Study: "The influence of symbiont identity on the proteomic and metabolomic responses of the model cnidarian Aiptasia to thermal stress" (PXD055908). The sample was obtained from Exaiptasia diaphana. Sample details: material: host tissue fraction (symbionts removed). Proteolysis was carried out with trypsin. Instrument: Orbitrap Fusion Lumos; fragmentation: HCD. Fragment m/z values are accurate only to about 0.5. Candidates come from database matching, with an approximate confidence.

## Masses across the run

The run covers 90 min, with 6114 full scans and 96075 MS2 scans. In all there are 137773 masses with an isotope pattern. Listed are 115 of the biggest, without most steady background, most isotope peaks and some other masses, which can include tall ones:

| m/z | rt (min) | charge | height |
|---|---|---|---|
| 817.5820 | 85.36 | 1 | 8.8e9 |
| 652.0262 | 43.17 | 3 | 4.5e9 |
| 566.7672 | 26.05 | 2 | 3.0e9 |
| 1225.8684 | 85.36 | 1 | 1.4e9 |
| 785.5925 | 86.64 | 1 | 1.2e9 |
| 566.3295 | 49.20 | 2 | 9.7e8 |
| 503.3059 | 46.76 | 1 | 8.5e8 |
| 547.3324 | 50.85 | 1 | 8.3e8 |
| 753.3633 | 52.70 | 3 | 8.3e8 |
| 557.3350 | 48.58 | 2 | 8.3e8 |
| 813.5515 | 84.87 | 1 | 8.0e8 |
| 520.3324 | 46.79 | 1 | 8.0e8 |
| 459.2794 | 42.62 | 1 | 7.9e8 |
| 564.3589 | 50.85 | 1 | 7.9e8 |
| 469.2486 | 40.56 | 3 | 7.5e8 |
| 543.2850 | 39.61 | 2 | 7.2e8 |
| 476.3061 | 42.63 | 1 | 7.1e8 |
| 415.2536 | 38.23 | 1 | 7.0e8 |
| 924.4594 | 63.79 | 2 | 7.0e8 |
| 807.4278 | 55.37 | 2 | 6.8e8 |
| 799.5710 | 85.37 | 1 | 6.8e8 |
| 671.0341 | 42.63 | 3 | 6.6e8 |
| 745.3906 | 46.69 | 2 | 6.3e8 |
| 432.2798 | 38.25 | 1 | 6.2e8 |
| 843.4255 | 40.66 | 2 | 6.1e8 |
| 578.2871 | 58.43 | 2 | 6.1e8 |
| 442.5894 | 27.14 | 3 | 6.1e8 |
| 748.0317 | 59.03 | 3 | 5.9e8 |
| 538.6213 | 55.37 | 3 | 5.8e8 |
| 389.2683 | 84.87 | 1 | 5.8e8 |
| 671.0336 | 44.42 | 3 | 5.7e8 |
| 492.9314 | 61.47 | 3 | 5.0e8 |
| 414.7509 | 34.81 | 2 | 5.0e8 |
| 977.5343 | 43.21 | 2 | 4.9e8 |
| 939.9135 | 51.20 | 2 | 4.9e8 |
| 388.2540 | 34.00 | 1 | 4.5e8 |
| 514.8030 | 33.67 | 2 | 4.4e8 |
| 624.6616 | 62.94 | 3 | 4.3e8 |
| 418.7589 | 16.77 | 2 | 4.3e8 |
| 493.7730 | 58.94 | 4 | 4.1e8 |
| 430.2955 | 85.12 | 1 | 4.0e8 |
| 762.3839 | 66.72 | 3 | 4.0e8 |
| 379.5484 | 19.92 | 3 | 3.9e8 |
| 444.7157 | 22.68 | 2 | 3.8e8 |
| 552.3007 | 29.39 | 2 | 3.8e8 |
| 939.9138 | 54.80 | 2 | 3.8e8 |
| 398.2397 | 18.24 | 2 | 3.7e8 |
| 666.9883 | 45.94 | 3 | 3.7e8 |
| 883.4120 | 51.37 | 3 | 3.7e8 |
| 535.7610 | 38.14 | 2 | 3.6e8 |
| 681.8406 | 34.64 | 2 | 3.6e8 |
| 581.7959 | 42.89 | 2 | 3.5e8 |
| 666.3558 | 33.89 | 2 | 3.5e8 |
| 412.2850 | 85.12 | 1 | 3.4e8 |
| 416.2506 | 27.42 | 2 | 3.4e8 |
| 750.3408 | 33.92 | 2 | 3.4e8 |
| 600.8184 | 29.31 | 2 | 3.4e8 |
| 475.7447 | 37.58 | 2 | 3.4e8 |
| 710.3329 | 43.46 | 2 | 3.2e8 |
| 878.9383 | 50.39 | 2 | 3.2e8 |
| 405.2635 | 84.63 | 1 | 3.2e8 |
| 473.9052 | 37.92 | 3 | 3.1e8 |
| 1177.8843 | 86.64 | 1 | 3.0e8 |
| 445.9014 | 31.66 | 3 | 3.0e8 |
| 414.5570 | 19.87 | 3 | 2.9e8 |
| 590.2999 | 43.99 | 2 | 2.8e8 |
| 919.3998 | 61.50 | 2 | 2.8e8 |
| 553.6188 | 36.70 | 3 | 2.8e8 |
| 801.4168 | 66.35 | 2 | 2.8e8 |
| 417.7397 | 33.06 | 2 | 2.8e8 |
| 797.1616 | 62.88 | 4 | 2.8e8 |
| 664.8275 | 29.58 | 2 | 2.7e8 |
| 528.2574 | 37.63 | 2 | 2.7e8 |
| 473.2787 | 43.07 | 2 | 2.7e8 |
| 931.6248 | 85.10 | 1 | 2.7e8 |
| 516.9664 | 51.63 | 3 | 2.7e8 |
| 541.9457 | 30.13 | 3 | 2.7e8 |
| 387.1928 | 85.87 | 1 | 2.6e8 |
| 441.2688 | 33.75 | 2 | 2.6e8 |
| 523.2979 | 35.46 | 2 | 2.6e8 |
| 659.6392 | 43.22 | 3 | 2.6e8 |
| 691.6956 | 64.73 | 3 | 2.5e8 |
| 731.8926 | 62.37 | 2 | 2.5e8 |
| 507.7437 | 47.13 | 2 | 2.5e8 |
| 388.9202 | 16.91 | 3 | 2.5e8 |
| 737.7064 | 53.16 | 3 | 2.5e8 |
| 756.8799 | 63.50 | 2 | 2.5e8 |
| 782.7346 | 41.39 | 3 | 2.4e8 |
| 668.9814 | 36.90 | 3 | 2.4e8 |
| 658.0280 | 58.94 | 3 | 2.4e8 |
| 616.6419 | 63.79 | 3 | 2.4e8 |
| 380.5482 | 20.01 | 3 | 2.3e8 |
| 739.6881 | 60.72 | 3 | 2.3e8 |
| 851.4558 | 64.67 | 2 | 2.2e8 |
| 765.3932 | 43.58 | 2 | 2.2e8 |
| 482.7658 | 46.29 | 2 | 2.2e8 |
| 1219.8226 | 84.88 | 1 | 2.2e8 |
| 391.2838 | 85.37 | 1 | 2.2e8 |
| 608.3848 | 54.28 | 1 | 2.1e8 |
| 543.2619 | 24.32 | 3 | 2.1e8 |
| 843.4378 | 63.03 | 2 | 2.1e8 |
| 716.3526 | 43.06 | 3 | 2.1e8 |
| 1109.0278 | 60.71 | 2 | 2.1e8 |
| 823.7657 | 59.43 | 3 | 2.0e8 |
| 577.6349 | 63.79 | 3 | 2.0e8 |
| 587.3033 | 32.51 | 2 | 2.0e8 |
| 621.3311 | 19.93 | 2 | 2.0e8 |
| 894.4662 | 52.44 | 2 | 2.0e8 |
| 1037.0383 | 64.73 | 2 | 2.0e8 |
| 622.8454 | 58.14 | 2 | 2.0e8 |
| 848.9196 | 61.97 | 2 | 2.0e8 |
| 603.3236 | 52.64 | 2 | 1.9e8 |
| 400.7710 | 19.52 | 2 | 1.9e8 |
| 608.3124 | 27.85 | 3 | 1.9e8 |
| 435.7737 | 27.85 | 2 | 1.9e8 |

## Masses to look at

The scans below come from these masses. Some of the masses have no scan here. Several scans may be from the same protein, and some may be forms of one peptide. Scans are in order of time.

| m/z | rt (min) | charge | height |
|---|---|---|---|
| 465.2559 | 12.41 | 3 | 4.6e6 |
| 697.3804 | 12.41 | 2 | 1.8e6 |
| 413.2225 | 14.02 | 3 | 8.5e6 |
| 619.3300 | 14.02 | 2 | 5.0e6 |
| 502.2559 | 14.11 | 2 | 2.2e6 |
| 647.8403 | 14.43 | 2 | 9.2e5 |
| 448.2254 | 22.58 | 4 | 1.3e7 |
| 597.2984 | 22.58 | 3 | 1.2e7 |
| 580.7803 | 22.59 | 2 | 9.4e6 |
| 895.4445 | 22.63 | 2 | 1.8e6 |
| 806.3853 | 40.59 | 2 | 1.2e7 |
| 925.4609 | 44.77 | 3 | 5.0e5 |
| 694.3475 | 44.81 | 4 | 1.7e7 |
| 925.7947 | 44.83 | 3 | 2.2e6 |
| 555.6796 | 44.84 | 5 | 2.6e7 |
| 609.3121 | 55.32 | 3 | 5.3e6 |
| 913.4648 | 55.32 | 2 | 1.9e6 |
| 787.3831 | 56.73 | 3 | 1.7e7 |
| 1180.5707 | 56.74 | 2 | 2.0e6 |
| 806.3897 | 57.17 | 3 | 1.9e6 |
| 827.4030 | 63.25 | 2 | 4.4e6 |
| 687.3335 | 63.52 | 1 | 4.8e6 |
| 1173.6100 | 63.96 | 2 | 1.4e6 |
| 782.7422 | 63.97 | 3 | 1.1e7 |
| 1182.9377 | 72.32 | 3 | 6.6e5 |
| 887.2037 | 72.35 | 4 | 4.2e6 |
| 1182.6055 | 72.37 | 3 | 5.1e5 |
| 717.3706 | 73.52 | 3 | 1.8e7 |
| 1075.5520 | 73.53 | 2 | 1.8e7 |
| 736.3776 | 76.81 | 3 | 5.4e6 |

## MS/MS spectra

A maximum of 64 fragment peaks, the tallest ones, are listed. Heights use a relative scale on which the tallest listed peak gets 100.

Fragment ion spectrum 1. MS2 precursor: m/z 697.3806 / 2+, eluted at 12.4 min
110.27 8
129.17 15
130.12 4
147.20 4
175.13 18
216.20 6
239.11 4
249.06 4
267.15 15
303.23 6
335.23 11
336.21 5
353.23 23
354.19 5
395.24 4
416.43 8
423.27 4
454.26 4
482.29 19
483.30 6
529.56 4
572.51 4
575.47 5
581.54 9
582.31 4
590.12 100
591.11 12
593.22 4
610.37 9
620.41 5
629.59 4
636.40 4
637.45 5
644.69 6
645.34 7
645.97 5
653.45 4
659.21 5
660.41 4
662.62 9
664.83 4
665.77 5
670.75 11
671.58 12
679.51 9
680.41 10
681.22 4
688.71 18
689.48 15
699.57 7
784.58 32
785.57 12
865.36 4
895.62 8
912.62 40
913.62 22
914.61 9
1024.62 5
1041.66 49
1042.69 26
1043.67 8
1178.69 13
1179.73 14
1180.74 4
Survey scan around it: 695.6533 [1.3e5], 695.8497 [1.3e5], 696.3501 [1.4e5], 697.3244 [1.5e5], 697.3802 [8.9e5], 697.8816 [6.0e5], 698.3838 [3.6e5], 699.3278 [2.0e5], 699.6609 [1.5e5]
Peak assignments: 110.27 = imm(H); 175.13 = y1; 216.20 = b2; 303.23 = y2; 335.23 = b3-H2O; 353.23 = b3; 354.19 = b3 M+1; 416.43 = y3; 454.26 = a4; 482.29 = b4; 483.30 = b4 M+1; 529.56 = y4; 590.12 = y10++; 593.22 = b5-NH3; 610.37 = b5; 680.41 = b6-NH3 or y6-NH3; 688.71 = prec-H2O++; 784.58 = y7; 785.57 = y7 M+1; 865.36 = b8; 895.62 = y8-NH3; 912.62 = y8; 913.62 = y8 M+1; 1024.62 = y9-NH3; 1041.66 = y9; 1042.69 = y9 M+1; 1178.69 = y10
Possible sequences:
* SQHEQSPAIIKR (prob. 0.99)
From: Spectrin alpha chain (A0A913XIN2)

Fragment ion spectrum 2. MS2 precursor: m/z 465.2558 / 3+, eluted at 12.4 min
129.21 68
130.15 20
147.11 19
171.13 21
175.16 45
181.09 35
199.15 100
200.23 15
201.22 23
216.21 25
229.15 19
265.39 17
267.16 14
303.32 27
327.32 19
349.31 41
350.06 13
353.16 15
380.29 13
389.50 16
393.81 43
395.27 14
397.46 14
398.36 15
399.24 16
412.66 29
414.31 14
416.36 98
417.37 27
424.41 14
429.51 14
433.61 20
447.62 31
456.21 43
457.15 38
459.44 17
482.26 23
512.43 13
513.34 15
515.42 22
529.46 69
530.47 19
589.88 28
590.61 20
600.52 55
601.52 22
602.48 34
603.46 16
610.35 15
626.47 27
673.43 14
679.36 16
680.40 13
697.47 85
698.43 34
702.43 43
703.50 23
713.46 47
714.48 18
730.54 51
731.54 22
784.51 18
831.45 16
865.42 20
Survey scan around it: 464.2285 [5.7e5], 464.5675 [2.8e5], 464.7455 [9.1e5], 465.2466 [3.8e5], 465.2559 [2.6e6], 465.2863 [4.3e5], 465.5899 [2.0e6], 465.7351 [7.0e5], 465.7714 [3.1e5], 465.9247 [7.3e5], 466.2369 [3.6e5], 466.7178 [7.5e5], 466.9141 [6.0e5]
Same neutral mass as scan 1, in a different charge state and at about the same time. Recurring here: scan 1's b5, b8, y1, y2, y3, y4, y7 and y10++.
Peak assignments: 175.16 = y1; 199.15 = b2-NH3; 216.21 = b2; 265.39 = y4++; 303.32 = y2; 349.31 = y6++ or b6++; 353.16 = b3; 393.81 = y10+++; 416.36 = y3; 417.37 = y3 M+1; 424.41 = b8-H2O++; 433.61 = b8++; 459.44 = prec-H2O+++; 482.26 = b4; 512.43 = y4-NH3 or y9-H2O++; 529.46 = y4; 530.47 = y4 M+1; 589.88 = y10++; 600.52 = y5; 601.52 = y5 M+1; 610.35 = b5; 679.36 = b6-H2O; 697.47 = y6 or b6; 784.51 = y7; 865.42 = b8
Possible sequences:
* SQHEQSPAIIKR (prob. 0.99)
From: Spectrin alpha chain (A0A913XIN2)

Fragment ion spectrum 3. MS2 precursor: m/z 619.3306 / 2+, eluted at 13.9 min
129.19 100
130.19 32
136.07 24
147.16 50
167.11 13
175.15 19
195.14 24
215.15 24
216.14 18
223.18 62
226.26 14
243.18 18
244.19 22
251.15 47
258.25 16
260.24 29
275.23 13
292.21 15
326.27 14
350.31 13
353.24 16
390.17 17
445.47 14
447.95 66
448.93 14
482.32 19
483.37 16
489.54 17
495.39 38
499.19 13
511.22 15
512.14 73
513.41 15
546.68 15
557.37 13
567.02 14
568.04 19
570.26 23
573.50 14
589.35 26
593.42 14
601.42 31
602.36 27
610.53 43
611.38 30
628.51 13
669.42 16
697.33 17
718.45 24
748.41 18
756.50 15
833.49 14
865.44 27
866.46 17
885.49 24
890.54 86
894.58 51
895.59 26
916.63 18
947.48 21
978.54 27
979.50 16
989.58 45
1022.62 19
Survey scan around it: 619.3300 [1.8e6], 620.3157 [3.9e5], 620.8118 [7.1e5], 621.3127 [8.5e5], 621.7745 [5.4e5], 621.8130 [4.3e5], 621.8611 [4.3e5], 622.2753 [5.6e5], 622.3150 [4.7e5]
Compared with scan 2, this peptide measures about 156.10 Da lighter. Shared peaks include that scan's b2, b3, b4 and b8. Moved by the same mass, divided by the ion's charge: that scan's y2 to 147.16 (y1 here), y3 to 260.24 (y2 here), y7 to 628.51 (y6 here), y10++ to 512.14 (y9++ here).
Peak assignments: 129.19 = y1-H2O; 147.16 = y1; 216.14 = b2; 243.18 = y2-NH3; 260.24 = y2; 353.24 = b3; 482.32 = b4; 512.14 = y9++; 610.53 = prec-H2O++; 628.51 = y6; 697.33 = b6; 756.50 = y7; 865.44 = b8; 866.46 = b8 M+1; 885.49 = y8; 978.54 = b9; 979.50 = b9 M+1; 1022.62 = y9
Possible sequences:
* SQHEQSPAIIK (prob. 0.99)
From: Spectrin alpha chain (A0A913XIN2)

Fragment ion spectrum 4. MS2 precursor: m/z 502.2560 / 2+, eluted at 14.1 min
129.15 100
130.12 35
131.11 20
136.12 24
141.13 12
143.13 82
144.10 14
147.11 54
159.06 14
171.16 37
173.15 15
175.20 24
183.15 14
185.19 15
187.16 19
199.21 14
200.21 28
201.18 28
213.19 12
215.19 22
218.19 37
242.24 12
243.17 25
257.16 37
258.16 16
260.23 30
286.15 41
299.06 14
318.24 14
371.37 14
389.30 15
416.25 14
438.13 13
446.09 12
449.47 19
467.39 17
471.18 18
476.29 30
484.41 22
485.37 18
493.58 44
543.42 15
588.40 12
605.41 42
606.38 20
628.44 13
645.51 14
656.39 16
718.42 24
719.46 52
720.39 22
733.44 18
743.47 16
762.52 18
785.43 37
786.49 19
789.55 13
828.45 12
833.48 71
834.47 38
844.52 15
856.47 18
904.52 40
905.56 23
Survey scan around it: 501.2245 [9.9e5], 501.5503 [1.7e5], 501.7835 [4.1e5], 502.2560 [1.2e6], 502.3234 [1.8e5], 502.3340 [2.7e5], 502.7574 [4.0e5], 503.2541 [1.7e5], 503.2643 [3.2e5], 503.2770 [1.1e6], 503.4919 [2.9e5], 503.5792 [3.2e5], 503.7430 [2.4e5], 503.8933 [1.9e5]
Peak assignments: 129.15 = y1-H2O; 143.13 = a2; 147.11 = y1; 171.16 = b2; 243.17 = y2-H2O; 286.15 = b3; 318.24 = y3; 389.30 = y4; 476.29 = y5; 493.58 = prec-H2O++; 605.41 = y6; 606.38 = y6 M+1; 718.42 = y7; 743.47 = b8; 833.48 = y8; 834.47 = y8 M+1; 904.52 = y9; 905.56 = y9 M+1
Possible sequences:
* VADIESAGNK (prob. 0.99)
From: Spectrin alpha chain (A0A913XIN2)

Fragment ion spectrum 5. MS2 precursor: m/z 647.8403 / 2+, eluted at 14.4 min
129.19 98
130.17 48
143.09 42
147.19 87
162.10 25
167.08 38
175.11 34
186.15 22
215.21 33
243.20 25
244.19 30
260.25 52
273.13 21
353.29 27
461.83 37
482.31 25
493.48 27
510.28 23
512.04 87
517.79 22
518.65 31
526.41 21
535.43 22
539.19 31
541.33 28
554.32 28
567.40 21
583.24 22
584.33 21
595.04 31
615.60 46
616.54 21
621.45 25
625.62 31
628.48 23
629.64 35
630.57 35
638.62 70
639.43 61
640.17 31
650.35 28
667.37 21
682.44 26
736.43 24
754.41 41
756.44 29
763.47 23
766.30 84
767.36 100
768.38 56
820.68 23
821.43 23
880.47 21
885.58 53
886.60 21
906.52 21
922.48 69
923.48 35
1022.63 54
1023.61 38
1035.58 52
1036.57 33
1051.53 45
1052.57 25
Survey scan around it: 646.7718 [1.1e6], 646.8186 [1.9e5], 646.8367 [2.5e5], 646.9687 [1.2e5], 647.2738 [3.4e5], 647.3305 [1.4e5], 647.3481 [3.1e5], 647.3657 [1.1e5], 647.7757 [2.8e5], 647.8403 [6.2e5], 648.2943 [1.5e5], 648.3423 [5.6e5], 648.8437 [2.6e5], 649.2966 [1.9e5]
Compared with scan 3, this peptide measures about 57.02 Da heavier. Shared peaks include that scan's y1, y2, y6, y7, y8, y9 and y9++. Moved by the same mass: that scan's b2 to 273.13, b4 to 539.19, b6 to 754.41, b8 to 922.48, b9 to 1035.58.
Peak assignments: 129.19 = y1-H2O; 147.19 = y1; 243.20 = y2-NH3; 260.25 = y2; 273.13 = b2; 512.04 = y9++; 539.19 = b4; 541.33 = y5; 628.48 = y6; 638.62 = prec-H2O++; 650.35 = b5-NH3; 667.37 = b5; 736.43 = b6-H2O; 754.41 = b6; 756.44 = y7; 885.58 = y8; 886.60 = y8 M+1; 922.48 = b8; 923.48 = b8 M+1; 1022.63 = y9; 1023.61 = y9 M+1; 1035.58 = b9; 1036.57 = b9 M+1
Possible sequences:
* (cam)-SQHEQSPAIIK (prob. 0.60)
* another sequence or form (prob. 0.40)
From: Spectrin alpha chain (A0A913XIN2), if the peptide is right

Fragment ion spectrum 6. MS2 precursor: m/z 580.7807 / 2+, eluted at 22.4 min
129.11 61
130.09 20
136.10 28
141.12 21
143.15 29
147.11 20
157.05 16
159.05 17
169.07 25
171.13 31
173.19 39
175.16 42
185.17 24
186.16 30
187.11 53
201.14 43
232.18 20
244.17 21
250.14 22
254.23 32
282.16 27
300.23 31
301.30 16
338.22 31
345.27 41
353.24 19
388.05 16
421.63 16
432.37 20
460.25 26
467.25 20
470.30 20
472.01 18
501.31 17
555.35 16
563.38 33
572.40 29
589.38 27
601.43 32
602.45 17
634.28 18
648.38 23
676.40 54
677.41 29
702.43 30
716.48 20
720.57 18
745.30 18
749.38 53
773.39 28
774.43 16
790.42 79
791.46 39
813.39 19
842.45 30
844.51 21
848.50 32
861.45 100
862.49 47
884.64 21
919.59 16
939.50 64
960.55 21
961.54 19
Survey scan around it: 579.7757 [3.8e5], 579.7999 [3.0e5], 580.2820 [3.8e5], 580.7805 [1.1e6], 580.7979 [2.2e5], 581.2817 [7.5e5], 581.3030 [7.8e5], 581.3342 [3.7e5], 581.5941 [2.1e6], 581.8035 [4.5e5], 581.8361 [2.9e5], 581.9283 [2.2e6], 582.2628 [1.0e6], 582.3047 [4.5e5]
Peak assignments: 157.05 = y1-H2O; 159.05 = a2; 169.07 = b2-H2O; 175.16 = y1; 187.11 = b2; 232.18 = y2; 282.16 = b3-H2O; 300.23 = b3; 345.27 = y3; 353.24 = b4-H2O; 460.25 = y4; 467.25 = b5-H2O; 555.35 = b6-NH3; 589.38 = y5; 676.40 = y6; 677.41 = y6 M+1; 773.39 = y7-NH3; 774.43 = y7-NH3 M+1; 790.42 = y7; 791.46 = y7 M+1; 861.45 = y8; 862.49 = y8 M+1
Possible sequences:
* EGIANSEDIGR (prob. 0.99)
From: Spectrin alpha chain (A0A913XIN2)

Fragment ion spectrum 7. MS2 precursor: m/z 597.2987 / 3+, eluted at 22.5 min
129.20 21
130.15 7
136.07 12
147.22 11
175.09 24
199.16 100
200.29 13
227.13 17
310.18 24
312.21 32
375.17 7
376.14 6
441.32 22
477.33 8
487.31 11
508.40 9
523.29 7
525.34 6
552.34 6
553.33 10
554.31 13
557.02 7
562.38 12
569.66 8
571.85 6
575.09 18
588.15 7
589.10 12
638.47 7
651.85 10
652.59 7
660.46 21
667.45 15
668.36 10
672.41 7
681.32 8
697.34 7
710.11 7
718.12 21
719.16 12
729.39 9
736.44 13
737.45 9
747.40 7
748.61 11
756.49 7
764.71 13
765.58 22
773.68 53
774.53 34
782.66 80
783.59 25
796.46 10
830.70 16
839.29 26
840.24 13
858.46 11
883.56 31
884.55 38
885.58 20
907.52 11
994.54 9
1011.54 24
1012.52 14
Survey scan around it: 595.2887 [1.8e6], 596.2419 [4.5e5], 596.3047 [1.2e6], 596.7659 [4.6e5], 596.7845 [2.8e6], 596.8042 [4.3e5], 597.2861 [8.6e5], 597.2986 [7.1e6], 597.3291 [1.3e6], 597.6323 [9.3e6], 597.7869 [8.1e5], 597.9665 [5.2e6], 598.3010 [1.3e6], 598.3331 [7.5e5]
Peak assignments: 175.09 = y1; 199.16 = a2; 227.13 = b2; 312.21 = y2; 441.32 = y3; 553.33 = b10-H2O++; 554.31 = y4; 562.38 = b10++; 575.09 = y9++; 660.46 = y11++; 667.45 = y5; 718.12 = y12++; 782.66 = y13++; 796.46 = y6; 883.56 = y7; 907.52 = b8; 994.54 = b9 or y8-NH3; 1011.54 = y8; 1012.52 = y8 M+1
Possible sequences:
* LIEDGNHQSELIEHR (prob. 0.99)
From: Spectrin alpha chain (A0A913XIN2)

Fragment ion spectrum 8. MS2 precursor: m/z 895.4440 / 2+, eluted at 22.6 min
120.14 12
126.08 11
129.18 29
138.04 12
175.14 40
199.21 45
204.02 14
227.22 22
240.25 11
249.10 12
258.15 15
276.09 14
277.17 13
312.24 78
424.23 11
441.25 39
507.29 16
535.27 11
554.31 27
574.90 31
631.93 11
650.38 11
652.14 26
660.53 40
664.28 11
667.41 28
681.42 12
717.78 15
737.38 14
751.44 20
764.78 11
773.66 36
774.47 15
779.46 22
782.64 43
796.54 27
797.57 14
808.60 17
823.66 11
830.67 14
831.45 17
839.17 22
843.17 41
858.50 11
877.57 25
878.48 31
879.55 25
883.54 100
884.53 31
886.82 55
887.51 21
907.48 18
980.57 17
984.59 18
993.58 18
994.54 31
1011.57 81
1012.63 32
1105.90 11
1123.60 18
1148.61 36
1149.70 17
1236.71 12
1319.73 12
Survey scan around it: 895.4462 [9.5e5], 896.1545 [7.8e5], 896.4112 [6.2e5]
The same neutral mass as scan 7, at another charge and at about the same time. Shared peaks include that scan's y4, y5, y6, y7, y8, y9++, y11++ and y13++.
Peak assignments: 175.14 = y1; 199.21 = a2; 227.22 = b2; 312.24 = y2; 424.23 = y3-NH3; 441.25 = y3; 554.31 = y4; 574.90 = y9++; 631.93 = y10++; 650.38 = y5-NH3; 660.53 = y11++; 667.41 = y5; 751.44 = a7; 779.46 = b7; 782.64 = y13++; 796.54 = y6; 797.57 = y6 M+1; 808.60 = b14++; 839.17 = y14++; 883.54 = y7; 884.53 = y7 M+1; 886.82 = prec-H2O++; 907.48 = b8; 993.58 = y8-H2O; 994.54 = b9; 1011.57 = y8; 1012.63 = y8 M+1; 1123.60 = b10; 1148.61 = y9; 1149.70 = y9 M+1; 1236.71 = b11; 1319.73 = y11
Possible sequences:
* LIEDGNHQSELIEHR (prob. 0.99)
From: Spectrin alpha chain (A0A913XIN2)

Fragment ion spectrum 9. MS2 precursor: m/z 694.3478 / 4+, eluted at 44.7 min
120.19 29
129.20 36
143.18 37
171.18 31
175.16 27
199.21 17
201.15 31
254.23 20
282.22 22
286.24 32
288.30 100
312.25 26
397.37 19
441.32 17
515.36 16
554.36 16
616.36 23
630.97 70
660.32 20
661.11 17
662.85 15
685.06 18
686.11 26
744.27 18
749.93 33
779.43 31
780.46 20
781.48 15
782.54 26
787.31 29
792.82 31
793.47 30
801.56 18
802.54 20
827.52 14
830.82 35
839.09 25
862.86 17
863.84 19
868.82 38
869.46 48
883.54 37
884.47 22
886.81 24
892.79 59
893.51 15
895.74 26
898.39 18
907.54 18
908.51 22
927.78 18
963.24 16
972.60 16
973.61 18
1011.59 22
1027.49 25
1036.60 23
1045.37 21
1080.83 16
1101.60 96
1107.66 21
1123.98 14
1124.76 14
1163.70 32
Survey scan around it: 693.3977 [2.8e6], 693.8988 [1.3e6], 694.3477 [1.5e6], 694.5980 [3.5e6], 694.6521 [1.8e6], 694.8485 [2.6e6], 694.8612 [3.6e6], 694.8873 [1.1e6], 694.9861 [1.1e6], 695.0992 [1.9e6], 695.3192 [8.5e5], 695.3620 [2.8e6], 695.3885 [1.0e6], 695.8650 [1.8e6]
Relative to scan 7, the neutral mass is about 984.49 Da heavier. The peaks in common include scan 7's y1, y2, y3, y4, y7, y8 and y13++.
Peak assignments: 143.18 = a2; 171.18 = b2; 175.16 = y1; 286.24 = b3; 312.25 = y2; 441.32 = y3; 554.36 = y4; 749.93 = y20+++; 782.54 = y13++; 792.82 = y21+++; 830.82 = y22+++; 839.09 = y14++; 868.82 = y23+++; 883.54 = y7; 884.47 = y7 M+1; 892.79 = y24+++; 895.74 = y15++; 1011.59 = y8; 1045.37 = y18++; 1080.83 = y19++; 1123.98 = y20++
Possible sequences:
* VADIESAGNKLIEDGNHQSELIEHR (prob. 0.99)
From: Spectrin alpha chain (A0A913XIN2)

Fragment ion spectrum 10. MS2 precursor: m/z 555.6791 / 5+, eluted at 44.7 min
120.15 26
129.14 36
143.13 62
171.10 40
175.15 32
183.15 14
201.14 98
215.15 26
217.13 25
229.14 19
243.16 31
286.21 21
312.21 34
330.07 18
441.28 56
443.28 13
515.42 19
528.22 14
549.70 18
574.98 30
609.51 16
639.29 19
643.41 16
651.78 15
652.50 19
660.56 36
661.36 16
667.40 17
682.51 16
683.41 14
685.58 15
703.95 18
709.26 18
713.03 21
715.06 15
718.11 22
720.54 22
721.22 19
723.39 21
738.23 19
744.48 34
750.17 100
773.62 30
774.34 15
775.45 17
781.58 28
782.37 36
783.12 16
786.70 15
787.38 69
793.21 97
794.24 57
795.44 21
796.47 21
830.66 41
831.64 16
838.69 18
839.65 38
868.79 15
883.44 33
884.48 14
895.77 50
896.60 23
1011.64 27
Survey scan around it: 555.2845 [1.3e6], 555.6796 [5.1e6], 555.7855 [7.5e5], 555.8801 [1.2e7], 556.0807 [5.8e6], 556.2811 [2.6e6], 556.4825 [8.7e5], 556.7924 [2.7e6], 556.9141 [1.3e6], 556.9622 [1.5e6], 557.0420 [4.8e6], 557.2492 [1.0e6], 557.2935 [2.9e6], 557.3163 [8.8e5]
Same neutral mass as scan 9, in a different charge state and at about the same time. Shared peaks include that scan's y1, y2, y3, y7, y8, y13++, y15++ and y22+++.
Peak assignments: 143.13 = a2; 171.10 = b2; 175.15 = y1; 286.21 = b3; 312.21 = y2; 441.28 = y3; 528.22 = b5; 574.98 = y9++; 660.56 = b19+++ or y11++; 667.40 = y5; 718.11 = y12++; 782.37 = y13++; 796.47 = y6; 830.66 = y22+++; 883.44 = y7; 884.48 = y7 M+1; 895.77 = y15++; 1011.64 = y8
Possible sequences:
* VADIESAGNKLIEDGNHQSELIEHR (prob. 0.99)
From: Spectrin alpha chain (A0A913XIN2)

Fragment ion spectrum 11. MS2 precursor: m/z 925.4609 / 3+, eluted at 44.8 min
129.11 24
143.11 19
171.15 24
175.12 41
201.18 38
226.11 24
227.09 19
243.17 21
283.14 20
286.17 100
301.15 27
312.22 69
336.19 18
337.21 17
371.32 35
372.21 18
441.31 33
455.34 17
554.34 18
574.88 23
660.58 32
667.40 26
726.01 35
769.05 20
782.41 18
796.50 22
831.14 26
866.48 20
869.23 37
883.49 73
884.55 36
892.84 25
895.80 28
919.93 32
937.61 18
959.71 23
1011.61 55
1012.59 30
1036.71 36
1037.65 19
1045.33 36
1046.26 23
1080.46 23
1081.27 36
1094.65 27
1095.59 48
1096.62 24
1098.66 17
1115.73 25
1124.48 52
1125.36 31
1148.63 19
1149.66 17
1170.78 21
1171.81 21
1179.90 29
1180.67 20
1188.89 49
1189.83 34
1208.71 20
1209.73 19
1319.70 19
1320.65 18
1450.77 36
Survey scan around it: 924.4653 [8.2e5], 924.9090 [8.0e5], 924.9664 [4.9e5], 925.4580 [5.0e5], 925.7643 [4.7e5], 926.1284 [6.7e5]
The same neutral mass as scan 9, at another charge and at about the same time. The peaks in common include that scan's y4, y7, y8, y13++, y15++, y18++, y23+++ and y24+++.
Peak assignments: 143.11 = a2; 171.15 = b2; 175.12 = y1; 286.17 = b3; 312.22 = y2; 441.31 = y3; 554.34 = y4; 574.88 = y9++; 660.58 = b19+++ or y11++; 667.40 = y5; 782.41 = y13++; 796.50 = y6; 866.48 = y7-NH3; 869.23 = y23+++; 883.49 = y7; 884.55 = y7 M+1; 892.84 = y24+++; 895.80 = y15++; 937.61 = b18-H2O++; 959.71 = y16++; 1011.61 = y8; 1012.59 = y8 M+1; 1045.33 = y18++; 1080.46 = y19++ or b11-H2O; 1098.66 = b11; 1124.48 = y20++; 1148.63 = y9; 1149.66 = y9 M+1; 1188.89 = y21++; 1319.70 = y11; 1320.65 = y11 M+1
Possible sequences:
* VADIESAGNKLIEDGNHQSELIEHR (prob. 0.99)
From: Spectrin alpha chain (A0A913XIN2)

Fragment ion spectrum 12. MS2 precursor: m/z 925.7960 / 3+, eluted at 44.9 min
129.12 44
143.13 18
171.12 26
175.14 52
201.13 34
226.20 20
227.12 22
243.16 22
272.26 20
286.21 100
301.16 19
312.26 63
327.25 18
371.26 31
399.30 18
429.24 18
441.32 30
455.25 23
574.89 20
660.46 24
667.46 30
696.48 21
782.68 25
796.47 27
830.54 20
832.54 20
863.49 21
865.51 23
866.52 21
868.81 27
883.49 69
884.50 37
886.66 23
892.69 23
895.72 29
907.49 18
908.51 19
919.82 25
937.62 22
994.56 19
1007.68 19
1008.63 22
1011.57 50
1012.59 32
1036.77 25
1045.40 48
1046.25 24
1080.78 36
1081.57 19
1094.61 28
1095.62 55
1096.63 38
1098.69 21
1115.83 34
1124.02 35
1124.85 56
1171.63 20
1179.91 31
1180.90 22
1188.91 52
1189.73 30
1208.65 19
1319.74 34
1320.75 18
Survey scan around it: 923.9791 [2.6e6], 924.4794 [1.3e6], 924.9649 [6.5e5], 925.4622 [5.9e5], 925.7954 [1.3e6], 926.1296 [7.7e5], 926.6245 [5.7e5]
Peak assignments: 143.13 = a2; 171.12 = b2; 175.14 = y1; 286.21 = b3; 312.26 = y2; 399.30 = b4; 429.24 = b9++; 441.32 = y3; 574.89 = y9++; 660.46 = y11++ or b19+++; 667.46 = y5; 782.68 = y13++; 796.47 = y6; 865.51 = y7-H2O; 883.49 = y7; 884.50 = y7 M+1; 886.66 = y15-H2O++ or y24-H2O+++; 892.69 = y24+++; 895.72 = y15++; 919.82 = prec-H2O+++; 937.62 = b18-H2O++; 994.56 = y8-NH3; 1007.68 = y17-H2O++; 1011.57 = y8; 1012.59 = y8 M+1; 1045.40 = y18++; 1080.78 = y19++; 1098.69 = b11; 1124.02 = y20++; 1188.91 = y21++; 1319.74 = y11; 1320.75 = y11 M+1
Possible sequences:
* VADIESAGNKLIEDGNHQSELIEHR at M+1 (prob. 0.99)
From: Spectrin alpha chain (A0A913XIN2)

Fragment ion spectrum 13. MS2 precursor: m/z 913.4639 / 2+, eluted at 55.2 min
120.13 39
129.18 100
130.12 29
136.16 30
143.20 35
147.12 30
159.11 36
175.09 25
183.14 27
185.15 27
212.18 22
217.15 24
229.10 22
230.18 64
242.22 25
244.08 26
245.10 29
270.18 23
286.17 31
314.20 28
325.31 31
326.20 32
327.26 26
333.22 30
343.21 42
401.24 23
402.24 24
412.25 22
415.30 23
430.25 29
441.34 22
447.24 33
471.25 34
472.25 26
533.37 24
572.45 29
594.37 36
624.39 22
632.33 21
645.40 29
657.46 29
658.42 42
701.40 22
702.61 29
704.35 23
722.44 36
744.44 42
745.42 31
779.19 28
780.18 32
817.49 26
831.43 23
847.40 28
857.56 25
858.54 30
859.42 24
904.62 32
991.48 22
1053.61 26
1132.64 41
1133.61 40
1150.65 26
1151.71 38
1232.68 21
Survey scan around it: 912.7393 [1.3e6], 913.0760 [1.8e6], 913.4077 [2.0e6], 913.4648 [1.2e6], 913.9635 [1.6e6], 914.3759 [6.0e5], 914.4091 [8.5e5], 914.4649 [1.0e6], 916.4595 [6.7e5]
Peak assignments: 120.13 = imm(F); 129.18 = y1-H2O; 147.12 = y1; 159.11 = imm(W); 212.18 = b2-H2O; 230.18 = b2; 325.31 = b3-H2O; 326.20 = b3-NH3; 333.22 = y2; 343.21 = b3; 430.25 = y3-NH3; 447.24 = y3; 572.45 = b5; 594.37 = y4; 658.42 = a6; 704.35 = y5-H2O; 722.44 = y5; 817.49 = y6-H2O; 904.62 = prec-H2O++; 991.48 = b9; 1053.61 = y8; 1232.68 = b11
Possible sequences:
* TKLNDNSAFLQFNWK (prob. 0.99)
From: Spectrin alpha chain (A0A913XIN2)

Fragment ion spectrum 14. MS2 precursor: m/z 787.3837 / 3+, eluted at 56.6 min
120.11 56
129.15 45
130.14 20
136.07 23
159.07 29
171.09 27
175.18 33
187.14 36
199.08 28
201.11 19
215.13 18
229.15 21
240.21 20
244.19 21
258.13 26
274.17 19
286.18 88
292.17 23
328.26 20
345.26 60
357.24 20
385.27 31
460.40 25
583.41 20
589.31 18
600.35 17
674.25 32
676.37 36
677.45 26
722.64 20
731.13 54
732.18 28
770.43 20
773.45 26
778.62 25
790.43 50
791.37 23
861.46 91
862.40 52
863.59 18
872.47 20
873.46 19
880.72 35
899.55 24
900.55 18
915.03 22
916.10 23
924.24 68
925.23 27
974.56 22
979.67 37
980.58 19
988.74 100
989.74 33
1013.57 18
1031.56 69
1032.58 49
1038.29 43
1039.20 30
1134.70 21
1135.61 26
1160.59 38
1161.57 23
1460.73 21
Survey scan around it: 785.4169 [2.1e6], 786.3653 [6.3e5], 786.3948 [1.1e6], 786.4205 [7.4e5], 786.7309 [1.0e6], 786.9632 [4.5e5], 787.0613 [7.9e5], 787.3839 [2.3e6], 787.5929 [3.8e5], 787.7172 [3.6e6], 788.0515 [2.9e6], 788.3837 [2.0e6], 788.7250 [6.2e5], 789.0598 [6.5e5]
Compared with scan 6, this peptide measures about 1199.58 Da heavier. The peaks in common include scan 6's y1, y3, y4, y5, y6, y7 and y8.
Peak assignments: 159.07 = imm(W); 175.18 = y1; 187.14 = b2; 215.13 = y2-NH3; 286.18 = b3; 328.26 = y3-NH3; 345.26 = y3; 357.24 = a4; 385.27 = b4; 460.40 = y4; 583.41 = b6-H2O; 589.31 = y5; 676.37 = y6; 731.13 = y14++; 773.45 = y7-NH3; 778.62 = y15-H2O++; 790.43 = y7; 791.37 = y7 M+1; 861.46 = y8; 862.40 = y8 M+1; 872.47 = a8; 880.72 = y16++; 915.03 = y17-H2O++; 924.24 = y17++; 974.56 = y9; 988.74 = y18++; 1013.57 = y10-H2O; 1031.56 = y10; 1032.58 = y10 M+1; 1038.29 = y19++; 1160.59 = y11; 1161.57 = y11 M+1; 1460.73 = y14
Possible sequences:
* ADVVESWIGDKEGIANSEDIGR (prob. 0.99)
From: Spectrin alpha chain (A0A913XIN2)

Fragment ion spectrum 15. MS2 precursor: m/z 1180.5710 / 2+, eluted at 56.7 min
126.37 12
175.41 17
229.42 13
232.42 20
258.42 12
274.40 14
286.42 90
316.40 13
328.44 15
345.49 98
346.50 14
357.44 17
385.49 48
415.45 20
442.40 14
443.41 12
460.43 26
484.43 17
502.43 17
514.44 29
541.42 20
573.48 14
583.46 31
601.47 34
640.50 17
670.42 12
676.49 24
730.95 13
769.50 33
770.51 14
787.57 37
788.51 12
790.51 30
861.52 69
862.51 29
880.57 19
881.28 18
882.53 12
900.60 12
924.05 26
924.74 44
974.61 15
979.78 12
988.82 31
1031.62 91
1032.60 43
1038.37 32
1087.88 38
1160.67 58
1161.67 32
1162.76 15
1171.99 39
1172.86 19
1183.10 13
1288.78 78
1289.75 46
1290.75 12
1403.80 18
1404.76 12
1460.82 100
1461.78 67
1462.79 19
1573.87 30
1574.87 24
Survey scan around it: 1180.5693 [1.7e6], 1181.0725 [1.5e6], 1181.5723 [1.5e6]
Same neutral mass as scan 14, in a different charge state and at about the same time. Recurring here: scan 14's y10, y11, y14, y14++, y16++, y17++, y18++ and y19++.
Peak assignments: 175.41 = y1; 232.42 = y2; 258.42 = a3; 286.42 = b3; 345.49 = y3; 357.44 = a4; 385.49 = b4; 442.40 = y4-H2O; 460.43 = y4; 514.44 = b5; 573.48 = a6; 583.46 = b6-H2O; 601.47 = b6; 676.49 = y6; 730.95 = y14++; 769.50 = b7-H2O; 770.51 = b7-H2O M+1; 787.57 = b7 or y15++; 790.51 = y7; 861.52 = y8; 862.51 = y8 M+1; 880.57 = y16++; 900.60 = b8; 924.05 = y17++; 974.61 = y9; 979.78 = y18-H2O++; 988.82 = y18++; 1031.62 = y10; 1032.60 = y10 M+1; 1038.37 = y19++; 1087.88 = y20++; 1160.67 = y11; 1161.67 = y11 M+1; 1171.99 = prec-H2O++; 1288.78 = y12; 1289.75 = y12 M+1; 1403.80 = y13; 1404.76 = y13 M+1; 1460.82 = y14; 1461.78 = y14 M+1; 1573.87 = y15; 1574.87 = y15 M+1
Possible sequences:
* ADVVESWIGDKEGIANSEDIGR (prob. 0.99)
From: Spectrin alpha chain (A0A913XIN2)

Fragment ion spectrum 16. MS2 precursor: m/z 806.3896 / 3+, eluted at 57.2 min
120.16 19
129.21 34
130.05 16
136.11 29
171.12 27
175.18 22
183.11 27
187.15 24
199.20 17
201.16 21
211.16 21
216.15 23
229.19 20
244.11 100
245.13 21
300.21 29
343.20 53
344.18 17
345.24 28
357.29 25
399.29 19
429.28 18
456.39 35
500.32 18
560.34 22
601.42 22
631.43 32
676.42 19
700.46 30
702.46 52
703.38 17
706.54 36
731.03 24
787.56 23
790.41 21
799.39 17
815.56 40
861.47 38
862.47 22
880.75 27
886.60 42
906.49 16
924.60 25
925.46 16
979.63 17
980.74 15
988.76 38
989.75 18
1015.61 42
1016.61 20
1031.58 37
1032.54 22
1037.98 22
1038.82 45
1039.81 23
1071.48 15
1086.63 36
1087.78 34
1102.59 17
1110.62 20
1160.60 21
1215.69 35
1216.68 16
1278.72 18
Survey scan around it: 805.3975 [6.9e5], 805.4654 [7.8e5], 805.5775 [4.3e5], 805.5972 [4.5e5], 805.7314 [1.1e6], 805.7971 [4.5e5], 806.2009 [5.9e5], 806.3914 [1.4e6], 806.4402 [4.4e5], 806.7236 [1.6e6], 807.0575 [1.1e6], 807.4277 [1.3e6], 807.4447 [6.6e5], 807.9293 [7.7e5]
Compared with scan 14, this peptide measures about 57.02 Da heavier. Recurring here: that scan's y7, y8, y10, y11, y14++, y16++, y18++ and y19++. Shifted by that mass: scan 14's b2 to 244.11, b3 to 343.20.
Peak assignments: 129.21 = b1; 175.18 = y1; 216.15 = a2; 244.11 = b2; 343.20 = b3; 345.24 = y3; 676.42 = y6; 702.46 = y13++; 731.03 = y14++; 787.56 = y15++; 790.41 = y7; 861.47 = y8; 862.47 = y8 M+1; 880.75 = y16++; 979.63 = b18++ or y18-H2O++; 988.76 = y18++; 1031.58 = y10; 1032.54 = y10 M+1; 1037.98 = y19++; 1160.60 = y11
Possible sequences:
* (cam)-ADVVESWIGDKEGIANSEDIGR (prob. 0.80)
* AD(cam)VVESWIGDKEGIANSEDIGR (prob. 0.05)
* another sequence or form (prob. 0.15)
From: Spectrin alpha chain (A0A913XIN2)

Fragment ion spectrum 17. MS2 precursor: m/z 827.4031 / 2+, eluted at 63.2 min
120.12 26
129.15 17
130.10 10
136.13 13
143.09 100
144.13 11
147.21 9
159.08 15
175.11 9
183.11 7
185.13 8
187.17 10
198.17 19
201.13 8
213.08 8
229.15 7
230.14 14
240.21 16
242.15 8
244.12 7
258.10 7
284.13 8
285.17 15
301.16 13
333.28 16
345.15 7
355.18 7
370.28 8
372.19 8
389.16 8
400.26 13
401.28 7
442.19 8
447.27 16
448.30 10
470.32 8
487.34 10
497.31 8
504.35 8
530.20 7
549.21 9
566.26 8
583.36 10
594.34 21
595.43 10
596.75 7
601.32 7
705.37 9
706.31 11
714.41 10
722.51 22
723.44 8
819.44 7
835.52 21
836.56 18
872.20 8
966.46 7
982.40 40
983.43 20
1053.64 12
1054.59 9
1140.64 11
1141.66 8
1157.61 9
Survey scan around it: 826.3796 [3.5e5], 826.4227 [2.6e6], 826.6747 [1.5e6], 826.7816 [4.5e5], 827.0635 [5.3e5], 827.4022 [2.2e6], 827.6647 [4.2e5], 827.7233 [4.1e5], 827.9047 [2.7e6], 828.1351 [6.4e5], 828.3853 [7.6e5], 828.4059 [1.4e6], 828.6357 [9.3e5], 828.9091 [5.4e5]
Compared with scan 13, this peptide measures about 172.12 Da lighter. Recurring here: that scan's y1, y2, y3, y4, y5 and y8. Shifted by that mass: scan 13's b5 to 400.26 (b3 here), b9 to 819.44 (b7 here).
Peak assignments: 120.12 = imm(F); 129.15 = y1-H2O; 143.09 = a1; 147.21 = y1; 159.08 = imm(W); 285.17 = b2; 333.28 = y2; 372.19 = a3; 400.26 = b3; 447.27 = y3; 497.31 = b4-NH3; 583.36 = b5-H2O; 594.34 = y4; 595.43 = y4 M+1; 601.32 = b5; 705.37 = y5-NH3; 722.51 = y5; 723.44 = y5 M+1; 819.44 = b7; 835.52 = y6; 982.40 = y7; 983.43 = y7 M+1; 1053.64 = y8; 1054.59 = y8 M+1; 1140.64 = y9; 1141.66 = y9 M+1
Possible sequences:
* (cam)-LNDNSAFLQFNWK (prob. 0.70)
* another sequence or form (prob. 0.30)
From: Spectrin alpha chain (A0A913XIN2), if the peptide is right

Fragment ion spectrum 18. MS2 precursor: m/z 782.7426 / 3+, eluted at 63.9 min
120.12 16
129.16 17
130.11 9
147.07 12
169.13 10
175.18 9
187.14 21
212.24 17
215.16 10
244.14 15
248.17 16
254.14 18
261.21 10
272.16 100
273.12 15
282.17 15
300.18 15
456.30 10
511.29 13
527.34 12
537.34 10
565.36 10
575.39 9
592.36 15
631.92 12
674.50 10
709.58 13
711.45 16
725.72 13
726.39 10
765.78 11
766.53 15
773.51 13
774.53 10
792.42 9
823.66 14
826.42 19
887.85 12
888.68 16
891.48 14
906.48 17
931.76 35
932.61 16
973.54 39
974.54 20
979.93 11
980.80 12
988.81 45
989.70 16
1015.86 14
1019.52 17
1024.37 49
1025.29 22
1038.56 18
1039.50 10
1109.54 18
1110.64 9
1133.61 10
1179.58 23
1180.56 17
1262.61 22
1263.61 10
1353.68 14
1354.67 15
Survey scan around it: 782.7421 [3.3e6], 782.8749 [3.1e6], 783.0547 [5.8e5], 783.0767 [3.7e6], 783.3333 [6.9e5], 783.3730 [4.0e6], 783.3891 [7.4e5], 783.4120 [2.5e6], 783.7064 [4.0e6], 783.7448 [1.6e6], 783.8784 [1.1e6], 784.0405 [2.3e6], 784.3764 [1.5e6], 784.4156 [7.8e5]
Peak assignments: 129.16 = y1-H2O; 147.07 = y1; 169.13 = b2-H2O; 187.14 = b2; 248.17 = y2; 272.16 = a3; 282.17 = b3-H2O; 300.18 = b3; 456.30 = y4-H2O; 511.29 = y14+++; 575.39 = y5; 709.58 = y13++; 823.66 = y15++; 887.85 = y16++; 931.76 = y17++; 988.81 = y18++; 1024.37 = y19++; 1109.54 = y21++
Possible sequences:
* EGIANSEDIGRDLSSVQTLITK (prob. 0.98)
From: Spectrin alpha chain (A0A913XIN2)

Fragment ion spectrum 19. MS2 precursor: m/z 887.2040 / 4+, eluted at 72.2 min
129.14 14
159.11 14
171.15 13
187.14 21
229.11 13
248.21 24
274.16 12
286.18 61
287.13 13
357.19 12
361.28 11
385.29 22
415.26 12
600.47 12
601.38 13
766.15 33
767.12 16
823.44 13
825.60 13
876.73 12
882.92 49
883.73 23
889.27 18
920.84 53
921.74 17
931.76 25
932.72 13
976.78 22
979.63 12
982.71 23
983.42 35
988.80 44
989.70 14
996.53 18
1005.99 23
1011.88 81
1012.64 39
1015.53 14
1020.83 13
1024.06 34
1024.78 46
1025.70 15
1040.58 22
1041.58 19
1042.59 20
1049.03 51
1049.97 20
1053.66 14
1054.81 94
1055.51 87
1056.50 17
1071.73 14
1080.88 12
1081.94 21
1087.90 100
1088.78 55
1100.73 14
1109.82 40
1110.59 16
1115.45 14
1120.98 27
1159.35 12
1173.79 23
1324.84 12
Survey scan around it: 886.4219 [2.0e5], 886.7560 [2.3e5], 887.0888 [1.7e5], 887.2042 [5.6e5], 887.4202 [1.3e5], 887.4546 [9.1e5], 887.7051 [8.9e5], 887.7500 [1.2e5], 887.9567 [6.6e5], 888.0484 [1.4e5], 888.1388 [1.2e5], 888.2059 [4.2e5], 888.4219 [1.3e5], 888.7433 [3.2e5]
Against scan 14, this peptide measures about 1185.66 Da heavier. Shared peaks include that scan's b2, b3 and b4.
Peak assignments: 129.14 = y1-H2O; 159.11 = imm(W); 187.14 = b2; 248.21 = y2; 286.18 = b3; 361.28 = y3; 385.29 = b4; 601.38 = b6; 766.15 = y14++; 825.60 = y23+++; 920.84 = y26+++; 931.76 = y17++; 976.78 = y9 or y27-H2O+++; 982.71 = y27+++; 988.80 = y18++; 1011.88 = y28+++; 1024.06 = y19++; 1054.81 = y29+++; 1071.73 = y10-H2O or y20-H2O++; 1080.88 = y20++; 1087.90 = y30+++; 1120.98 = y31+++; 1159.35 = y32+++; 1173.79 = y22++
Possible sequences:
* ADVVESWIGDKEGIANSEDIGRDLSSVQTLITK (prob. 0.99)
From: Spectrin alpha chain (A0A913XIN2)

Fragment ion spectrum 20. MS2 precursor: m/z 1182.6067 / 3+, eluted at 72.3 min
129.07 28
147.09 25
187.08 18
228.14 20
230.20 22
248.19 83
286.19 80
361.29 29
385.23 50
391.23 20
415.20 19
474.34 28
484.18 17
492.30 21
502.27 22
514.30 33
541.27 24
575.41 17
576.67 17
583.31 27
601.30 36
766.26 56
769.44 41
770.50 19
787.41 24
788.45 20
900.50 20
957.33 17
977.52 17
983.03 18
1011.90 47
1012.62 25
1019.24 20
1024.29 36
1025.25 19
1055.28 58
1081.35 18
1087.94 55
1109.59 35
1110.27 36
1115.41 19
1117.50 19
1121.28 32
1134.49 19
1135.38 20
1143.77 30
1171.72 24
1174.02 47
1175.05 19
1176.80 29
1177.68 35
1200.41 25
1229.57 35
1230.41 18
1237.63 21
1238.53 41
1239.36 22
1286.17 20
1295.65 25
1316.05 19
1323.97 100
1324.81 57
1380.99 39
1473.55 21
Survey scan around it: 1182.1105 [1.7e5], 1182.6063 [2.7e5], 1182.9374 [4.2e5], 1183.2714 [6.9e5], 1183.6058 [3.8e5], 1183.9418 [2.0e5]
The same neutral mass as scan 19, at another charge and at about the same time. Recurring here: that scan's b6, y2, y3, y14++, y19++, y22++, y28+++ and y30+++.
Peak assignments: 129.07 = y1-H2O; 147.09 = y1; 187.08 = b2; 230.20 = y2-H2O; 248.19 = y2; 286.19 = b3; 361.29 = y3; 385.23 = b4; 474.34 = y4; 514.30 = b5; 575.41 = y5; 583.31 = b6-H2O; 601.30 = b6; 766.26 = y14++; 787.41 = b7; 900.50 = b8; 1011.90 = y28+++; 1024.29 = y19++; 1087.94 = y30+++; 1171.72 = b22++; 1174.02 = y22++; 1176.80 = prec-H2O+++; 1229.57 = b23++; 1237.63 = y23++; 1295.65 = y24++; 1323.97 = y25++; 1473.55 = y27++
Possible sequences:
* ADVVESWIGDKEGIANSEDIGRDLSSVQTLITK (prob. 0.99)
From: Spectrin alpha chain (A0A913XIN2)

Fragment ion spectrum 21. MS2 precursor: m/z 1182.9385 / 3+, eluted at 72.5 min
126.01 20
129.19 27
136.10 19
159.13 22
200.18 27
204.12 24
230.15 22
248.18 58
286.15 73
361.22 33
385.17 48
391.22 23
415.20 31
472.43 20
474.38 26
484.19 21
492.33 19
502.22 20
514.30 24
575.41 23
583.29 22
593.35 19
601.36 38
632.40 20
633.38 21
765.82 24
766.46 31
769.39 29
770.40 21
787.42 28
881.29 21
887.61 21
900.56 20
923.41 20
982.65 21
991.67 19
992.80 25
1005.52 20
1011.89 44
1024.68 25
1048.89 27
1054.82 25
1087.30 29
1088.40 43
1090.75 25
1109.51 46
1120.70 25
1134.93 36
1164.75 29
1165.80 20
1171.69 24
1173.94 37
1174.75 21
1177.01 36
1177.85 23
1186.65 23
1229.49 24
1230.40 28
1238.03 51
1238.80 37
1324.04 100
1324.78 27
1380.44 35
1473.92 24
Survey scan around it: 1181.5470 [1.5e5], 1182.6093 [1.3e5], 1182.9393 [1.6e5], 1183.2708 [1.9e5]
Peak assignments: 129.19 = y1-H2O; 159.13 = imm(W); 230.15 = y2-H2O; 248.18 = y2; 286.15 = b3; 361.22 = y3; 385.17 = b4; 474.38 = y4; 514.30 = b5; 575.41 = y5; 583.29 = b6-H2O; 601.36 = b6; 769.39 = b7-H2O; 787.42 = b7; 900.56 = b8; 982.65 = y27+++; 1011.89 = y28+++; 1054.82 = y29+++; 1109.51 = y21++; 1120.70 = y31+++; 1164.75 = y22-H2O++; 1171.69 = b22++; 1173.94 = y22++; 1177.01 = prec-H2O+++; 1186.65 = y11-H2O; 1229.49 = b23++ or y23-NH3++; 1238.03 = y23++; 1324.04 = y25++; 1380.44 = y26++
Possible sequences:
* ADVVESWIGDKEGIANSEDIGRDLSSVQTLITK at M+1 (prob. 0.60)
* ADVVESWIGDKEGIAN(deam)SEDIGRDLSSVQTLITK (prob. 0.20)
* ADVVESWIGDKEGIANSEDIGRDLSSVQ(deam)TLITK (prob. 0.15)
From: Spectrin alpha chain (A0A913XIN2)

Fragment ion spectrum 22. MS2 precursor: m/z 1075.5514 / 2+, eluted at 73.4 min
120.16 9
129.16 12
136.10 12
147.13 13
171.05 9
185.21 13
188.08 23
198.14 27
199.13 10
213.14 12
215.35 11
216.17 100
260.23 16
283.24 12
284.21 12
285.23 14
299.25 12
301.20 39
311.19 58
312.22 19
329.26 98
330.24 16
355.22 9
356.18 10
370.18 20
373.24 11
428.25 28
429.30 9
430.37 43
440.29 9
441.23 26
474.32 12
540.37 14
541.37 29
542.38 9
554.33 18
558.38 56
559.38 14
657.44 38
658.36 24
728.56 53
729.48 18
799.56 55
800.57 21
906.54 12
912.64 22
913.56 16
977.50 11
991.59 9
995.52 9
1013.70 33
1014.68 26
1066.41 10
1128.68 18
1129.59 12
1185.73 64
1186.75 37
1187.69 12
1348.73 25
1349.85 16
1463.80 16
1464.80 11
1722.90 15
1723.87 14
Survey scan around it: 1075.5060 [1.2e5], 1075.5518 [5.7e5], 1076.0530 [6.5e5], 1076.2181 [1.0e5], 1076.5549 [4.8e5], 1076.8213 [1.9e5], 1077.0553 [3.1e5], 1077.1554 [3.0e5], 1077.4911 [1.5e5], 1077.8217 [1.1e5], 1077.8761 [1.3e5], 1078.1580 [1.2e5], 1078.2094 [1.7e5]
Peak assignments: 129.16 = y1-H2O; 136.10 = imm(Y); 147.13 = y1; 188.08 = a2; 198.14 = b2-H2O; 216.17 = b2; 260.23 = y2; 301.20 = a3; 311.19 = b3-H2O; 329.26 = b3; 373.24 = y3; 428.25 = b4; 429.30 = b4 M+1; 430.37 = y4; 540.37 = y5-H2O; 541.37 = y5-NH3; 542.38 = y5-NH3 M+1; 554.33 = b6-H2O; 558.38 = y5; 559.38 = y5 M+1; 657.44 = y6; 728.56 = y7; 729.48 = y7 M+1; 799.56 = y8; 800.57 = y8 M+1; 912.64 = y9; 913.56 = y9 M+1; 1013.70 = y10; 1014.68 = y10 M+1; 1066.41 = prec-H2O++; 1128.68 = y11; 1129.59 = y11 M+1; 1185.73 = y12; 1186.75 = y12 M+1; 1348.73 = y13; 1349.85 = y13 M+1; 1463.80 = y14; 1464.80 = y14 M+1; 1722.90 = y17; 1723.87 = y17 M+1
Possible sequences:
* NTLVGSDDYGDTLAAVQGLLK (prob. 0.99)
From: Spectrin alpha chain (A0A913XIN2)

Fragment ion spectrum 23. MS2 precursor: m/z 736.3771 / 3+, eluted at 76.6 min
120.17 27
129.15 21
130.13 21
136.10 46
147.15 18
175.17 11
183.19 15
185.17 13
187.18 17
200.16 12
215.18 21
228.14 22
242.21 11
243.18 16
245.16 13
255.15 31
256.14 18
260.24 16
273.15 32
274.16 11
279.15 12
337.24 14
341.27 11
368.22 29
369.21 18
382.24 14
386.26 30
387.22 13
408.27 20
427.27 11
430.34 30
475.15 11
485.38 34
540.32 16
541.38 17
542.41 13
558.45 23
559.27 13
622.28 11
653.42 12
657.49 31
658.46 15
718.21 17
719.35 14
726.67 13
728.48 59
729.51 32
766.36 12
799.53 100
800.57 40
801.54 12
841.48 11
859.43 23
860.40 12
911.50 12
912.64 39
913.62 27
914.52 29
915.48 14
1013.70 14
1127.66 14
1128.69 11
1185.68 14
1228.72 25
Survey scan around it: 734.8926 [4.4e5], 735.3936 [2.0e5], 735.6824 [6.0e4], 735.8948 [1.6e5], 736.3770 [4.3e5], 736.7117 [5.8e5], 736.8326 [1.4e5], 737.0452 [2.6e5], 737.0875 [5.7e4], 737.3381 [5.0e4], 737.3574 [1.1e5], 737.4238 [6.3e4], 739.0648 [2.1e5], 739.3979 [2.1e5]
Against scan 22, this peptide measures about 57.02 Da heavier. The peaks in common include scan 22's y4, y5, y6, y7, y8, y9, y10 and y12. Shifted by that mass: that scan's b2 to 273.15, b3 to 386.26, b4 to 485.38.
Peak assignments: 129.15 = y1-H2O; 136.10 = imm(Y); 147.15 = y1; 187.18 = y3++; 242.21 = y2-H2O; 243.18 = y2-NH3 or b4++; 245.16 = a2; 255.15 = b2-H2O; 260.24 = y2; 273.15 = b2; 368.22 = b3-H2O; 386.26 = b3; 430.34 = y4; 485.38 = b4; 540.32 = b10++ or y5-H2O; 541.38 = y5-NH3; 558.45 = y5; 657.49 = y6; 658.46 = y6 M+1; 728.48 = y7; 729.51 = y7 M+1; 799.53 = y8; 800.57 = y8 M+1; 841.48 = b8-H2O; 859.43 = b8; 860.40 = b8 M+1; 911.50 = y18++; 912.64 = y9; 913.62 = y9 M+1; 1013.70 = y10; 1185.68 = y12
Possible sequences:
* (cam)-NTLVGSDDYGDTLAAVQGLLK (prob. 0.70)
* another sequence or form (prob. 0.30)
From: Spectrin alpha chain (A0A913XIN2), if the peptide is right

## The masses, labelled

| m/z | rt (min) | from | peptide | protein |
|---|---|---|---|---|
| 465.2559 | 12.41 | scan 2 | SQHEQSPAIIKR | Spectrin alpha chain (A0A913XIN2) |
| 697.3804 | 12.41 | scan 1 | SQHEQSPAIIKR | Spectrin alpha chain (A0A913XIN2) |
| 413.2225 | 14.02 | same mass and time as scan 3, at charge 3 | SQHEQSPAIIK | Spectrin alpha chain (A0A913XIN2) |
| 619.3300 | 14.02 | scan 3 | SQHEQSPAIIK | Spectrin alpha chain (A0A913XIN2) |
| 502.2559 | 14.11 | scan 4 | VADIESAGNK | Spectrin alpha chain (A0A913XIN2) |
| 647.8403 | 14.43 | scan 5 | (cam)-SQHEQSPAIIK (uncertain) | Spectrin alpha chain (A0A913XIN2), if the peptide is right |
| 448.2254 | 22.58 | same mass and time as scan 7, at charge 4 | LIEDGNHQSELIEHR | Spectrin alpha chain (A0A913XIN2) |
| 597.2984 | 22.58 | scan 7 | LIEDGNHQSELIEHR | Spectrin alpha chain (A0A913XIN2) |
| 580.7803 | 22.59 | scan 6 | EGIANSEDIGR | Spectrin alpha chain (A0A913XIN2) |
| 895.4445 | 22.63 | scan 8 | LIEDGNHQSELIEHR | Spectrin alpha chain (A0A913XIN2) |
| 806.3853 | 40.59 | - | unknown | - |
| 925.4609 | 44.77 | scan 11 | VADIESAGNKLIEDGNHQSELIEHR | Spectrin alpha chain (A0A913XIN2) |
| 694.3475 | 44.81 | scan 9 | VADIESAGNKLIEDGNHQSELIEHR | Spectrin alpha chain (A0A913XIN2) |
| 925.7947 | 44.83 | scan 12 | VADIESAGNKLIEDGNHQSELIEHR at M+1 | Spectrin alpha chain (A0A913XIN2) |
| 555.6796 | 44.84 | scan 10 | VADIESAGNKLIEDGNHQSELIEHR | Spectrin alpha chain (A0A913XIN2) |
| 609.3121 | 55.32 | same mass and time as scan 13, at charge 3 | TKLNDNSAFLQFNWK | Spectrin alpha chain (A0A913XIN2) |
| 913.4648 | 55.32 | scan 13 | TKLNDNSAFLQFNWK | Spectrin alpha chain (A0A913XIN2) |
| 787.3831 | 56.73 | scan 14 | ADVVESWIGDKEGIANSEDIGR | Spectrin alpha chain (A0A913XIN2) |
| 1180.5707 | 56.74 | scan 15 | ADVVESWIGDKEGIANSEDIGR | Spectrin alpha chain (A0A913XIN2) |
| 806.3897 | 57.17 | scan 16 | (cam)-ADVVESWIGDKEGIANSEDIGR (site uncertain) | Spectrin alpha chain (A0A913XIN2) |
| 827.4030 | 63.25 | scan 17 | (cam)-LNDNSAFLQFNWK (uncertain) | Spectrin alpha chain (A0A913XIN2), if the peptide is right |
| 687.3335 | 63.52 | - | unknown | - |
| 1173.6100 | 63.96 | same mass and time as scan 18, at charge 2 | EGIANSEDIGRDLSSVQTLITK | Spectrin alpha chain (A0A913XIN2) |
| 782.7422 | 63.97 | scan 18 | EGIANSEDIGRDLSSVQTLITK | Spectrin alpha chain (A0A913XIN2) |
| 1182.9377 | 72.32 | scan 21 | ADVVESWIGDKEGIANSEDIGRDLSSVQTLITK at M+1 (uncertain) | Spectrin alpha chain (A0A913XIN2) |
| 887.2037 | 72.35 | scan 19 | ADVVESWIGDKEGIANSEDIGRDLSSVQTLITK | Spectrin alpha chain (A0A913XIN2) |
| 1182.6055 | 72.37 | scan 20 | ADVVESWIGDKEGIANSEDIGRDLSSVQTLITK | Spectrin alpha chain (A0A913XIN2) |
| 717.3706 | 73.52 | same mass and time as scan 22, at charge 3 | NTLVGSDDYGDTLAAVQGLLK | Spectrin alpha chain (A0A913XIN2) |
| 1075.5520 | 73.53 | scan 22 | NTLVGSDDYGDTLAAVQGLLK | Spectrin alpha chain (A0A913XIN2) |
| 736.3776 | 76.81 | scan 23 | (cam)-NTLVGSDDYGDTLAAVQGLLK (uncertain) | Spectrin alpha chain (A0A913XIN2), if the peptide is right |

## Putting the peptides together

- Scans 1, 2, 3, 4, 6, 7, 8, 9, 10, 11, 12, 13, 14, 15, 16, 18, 19, 20, 21 and 22: 11 peptides of Spectrin alpha chain (A0A913XIN2). These scans cover residues 1836-1856, 1872-1896, 1916-1963 and 1992-2003 of its 2413 residues. Scans 5, 17 and 23 may belong here too.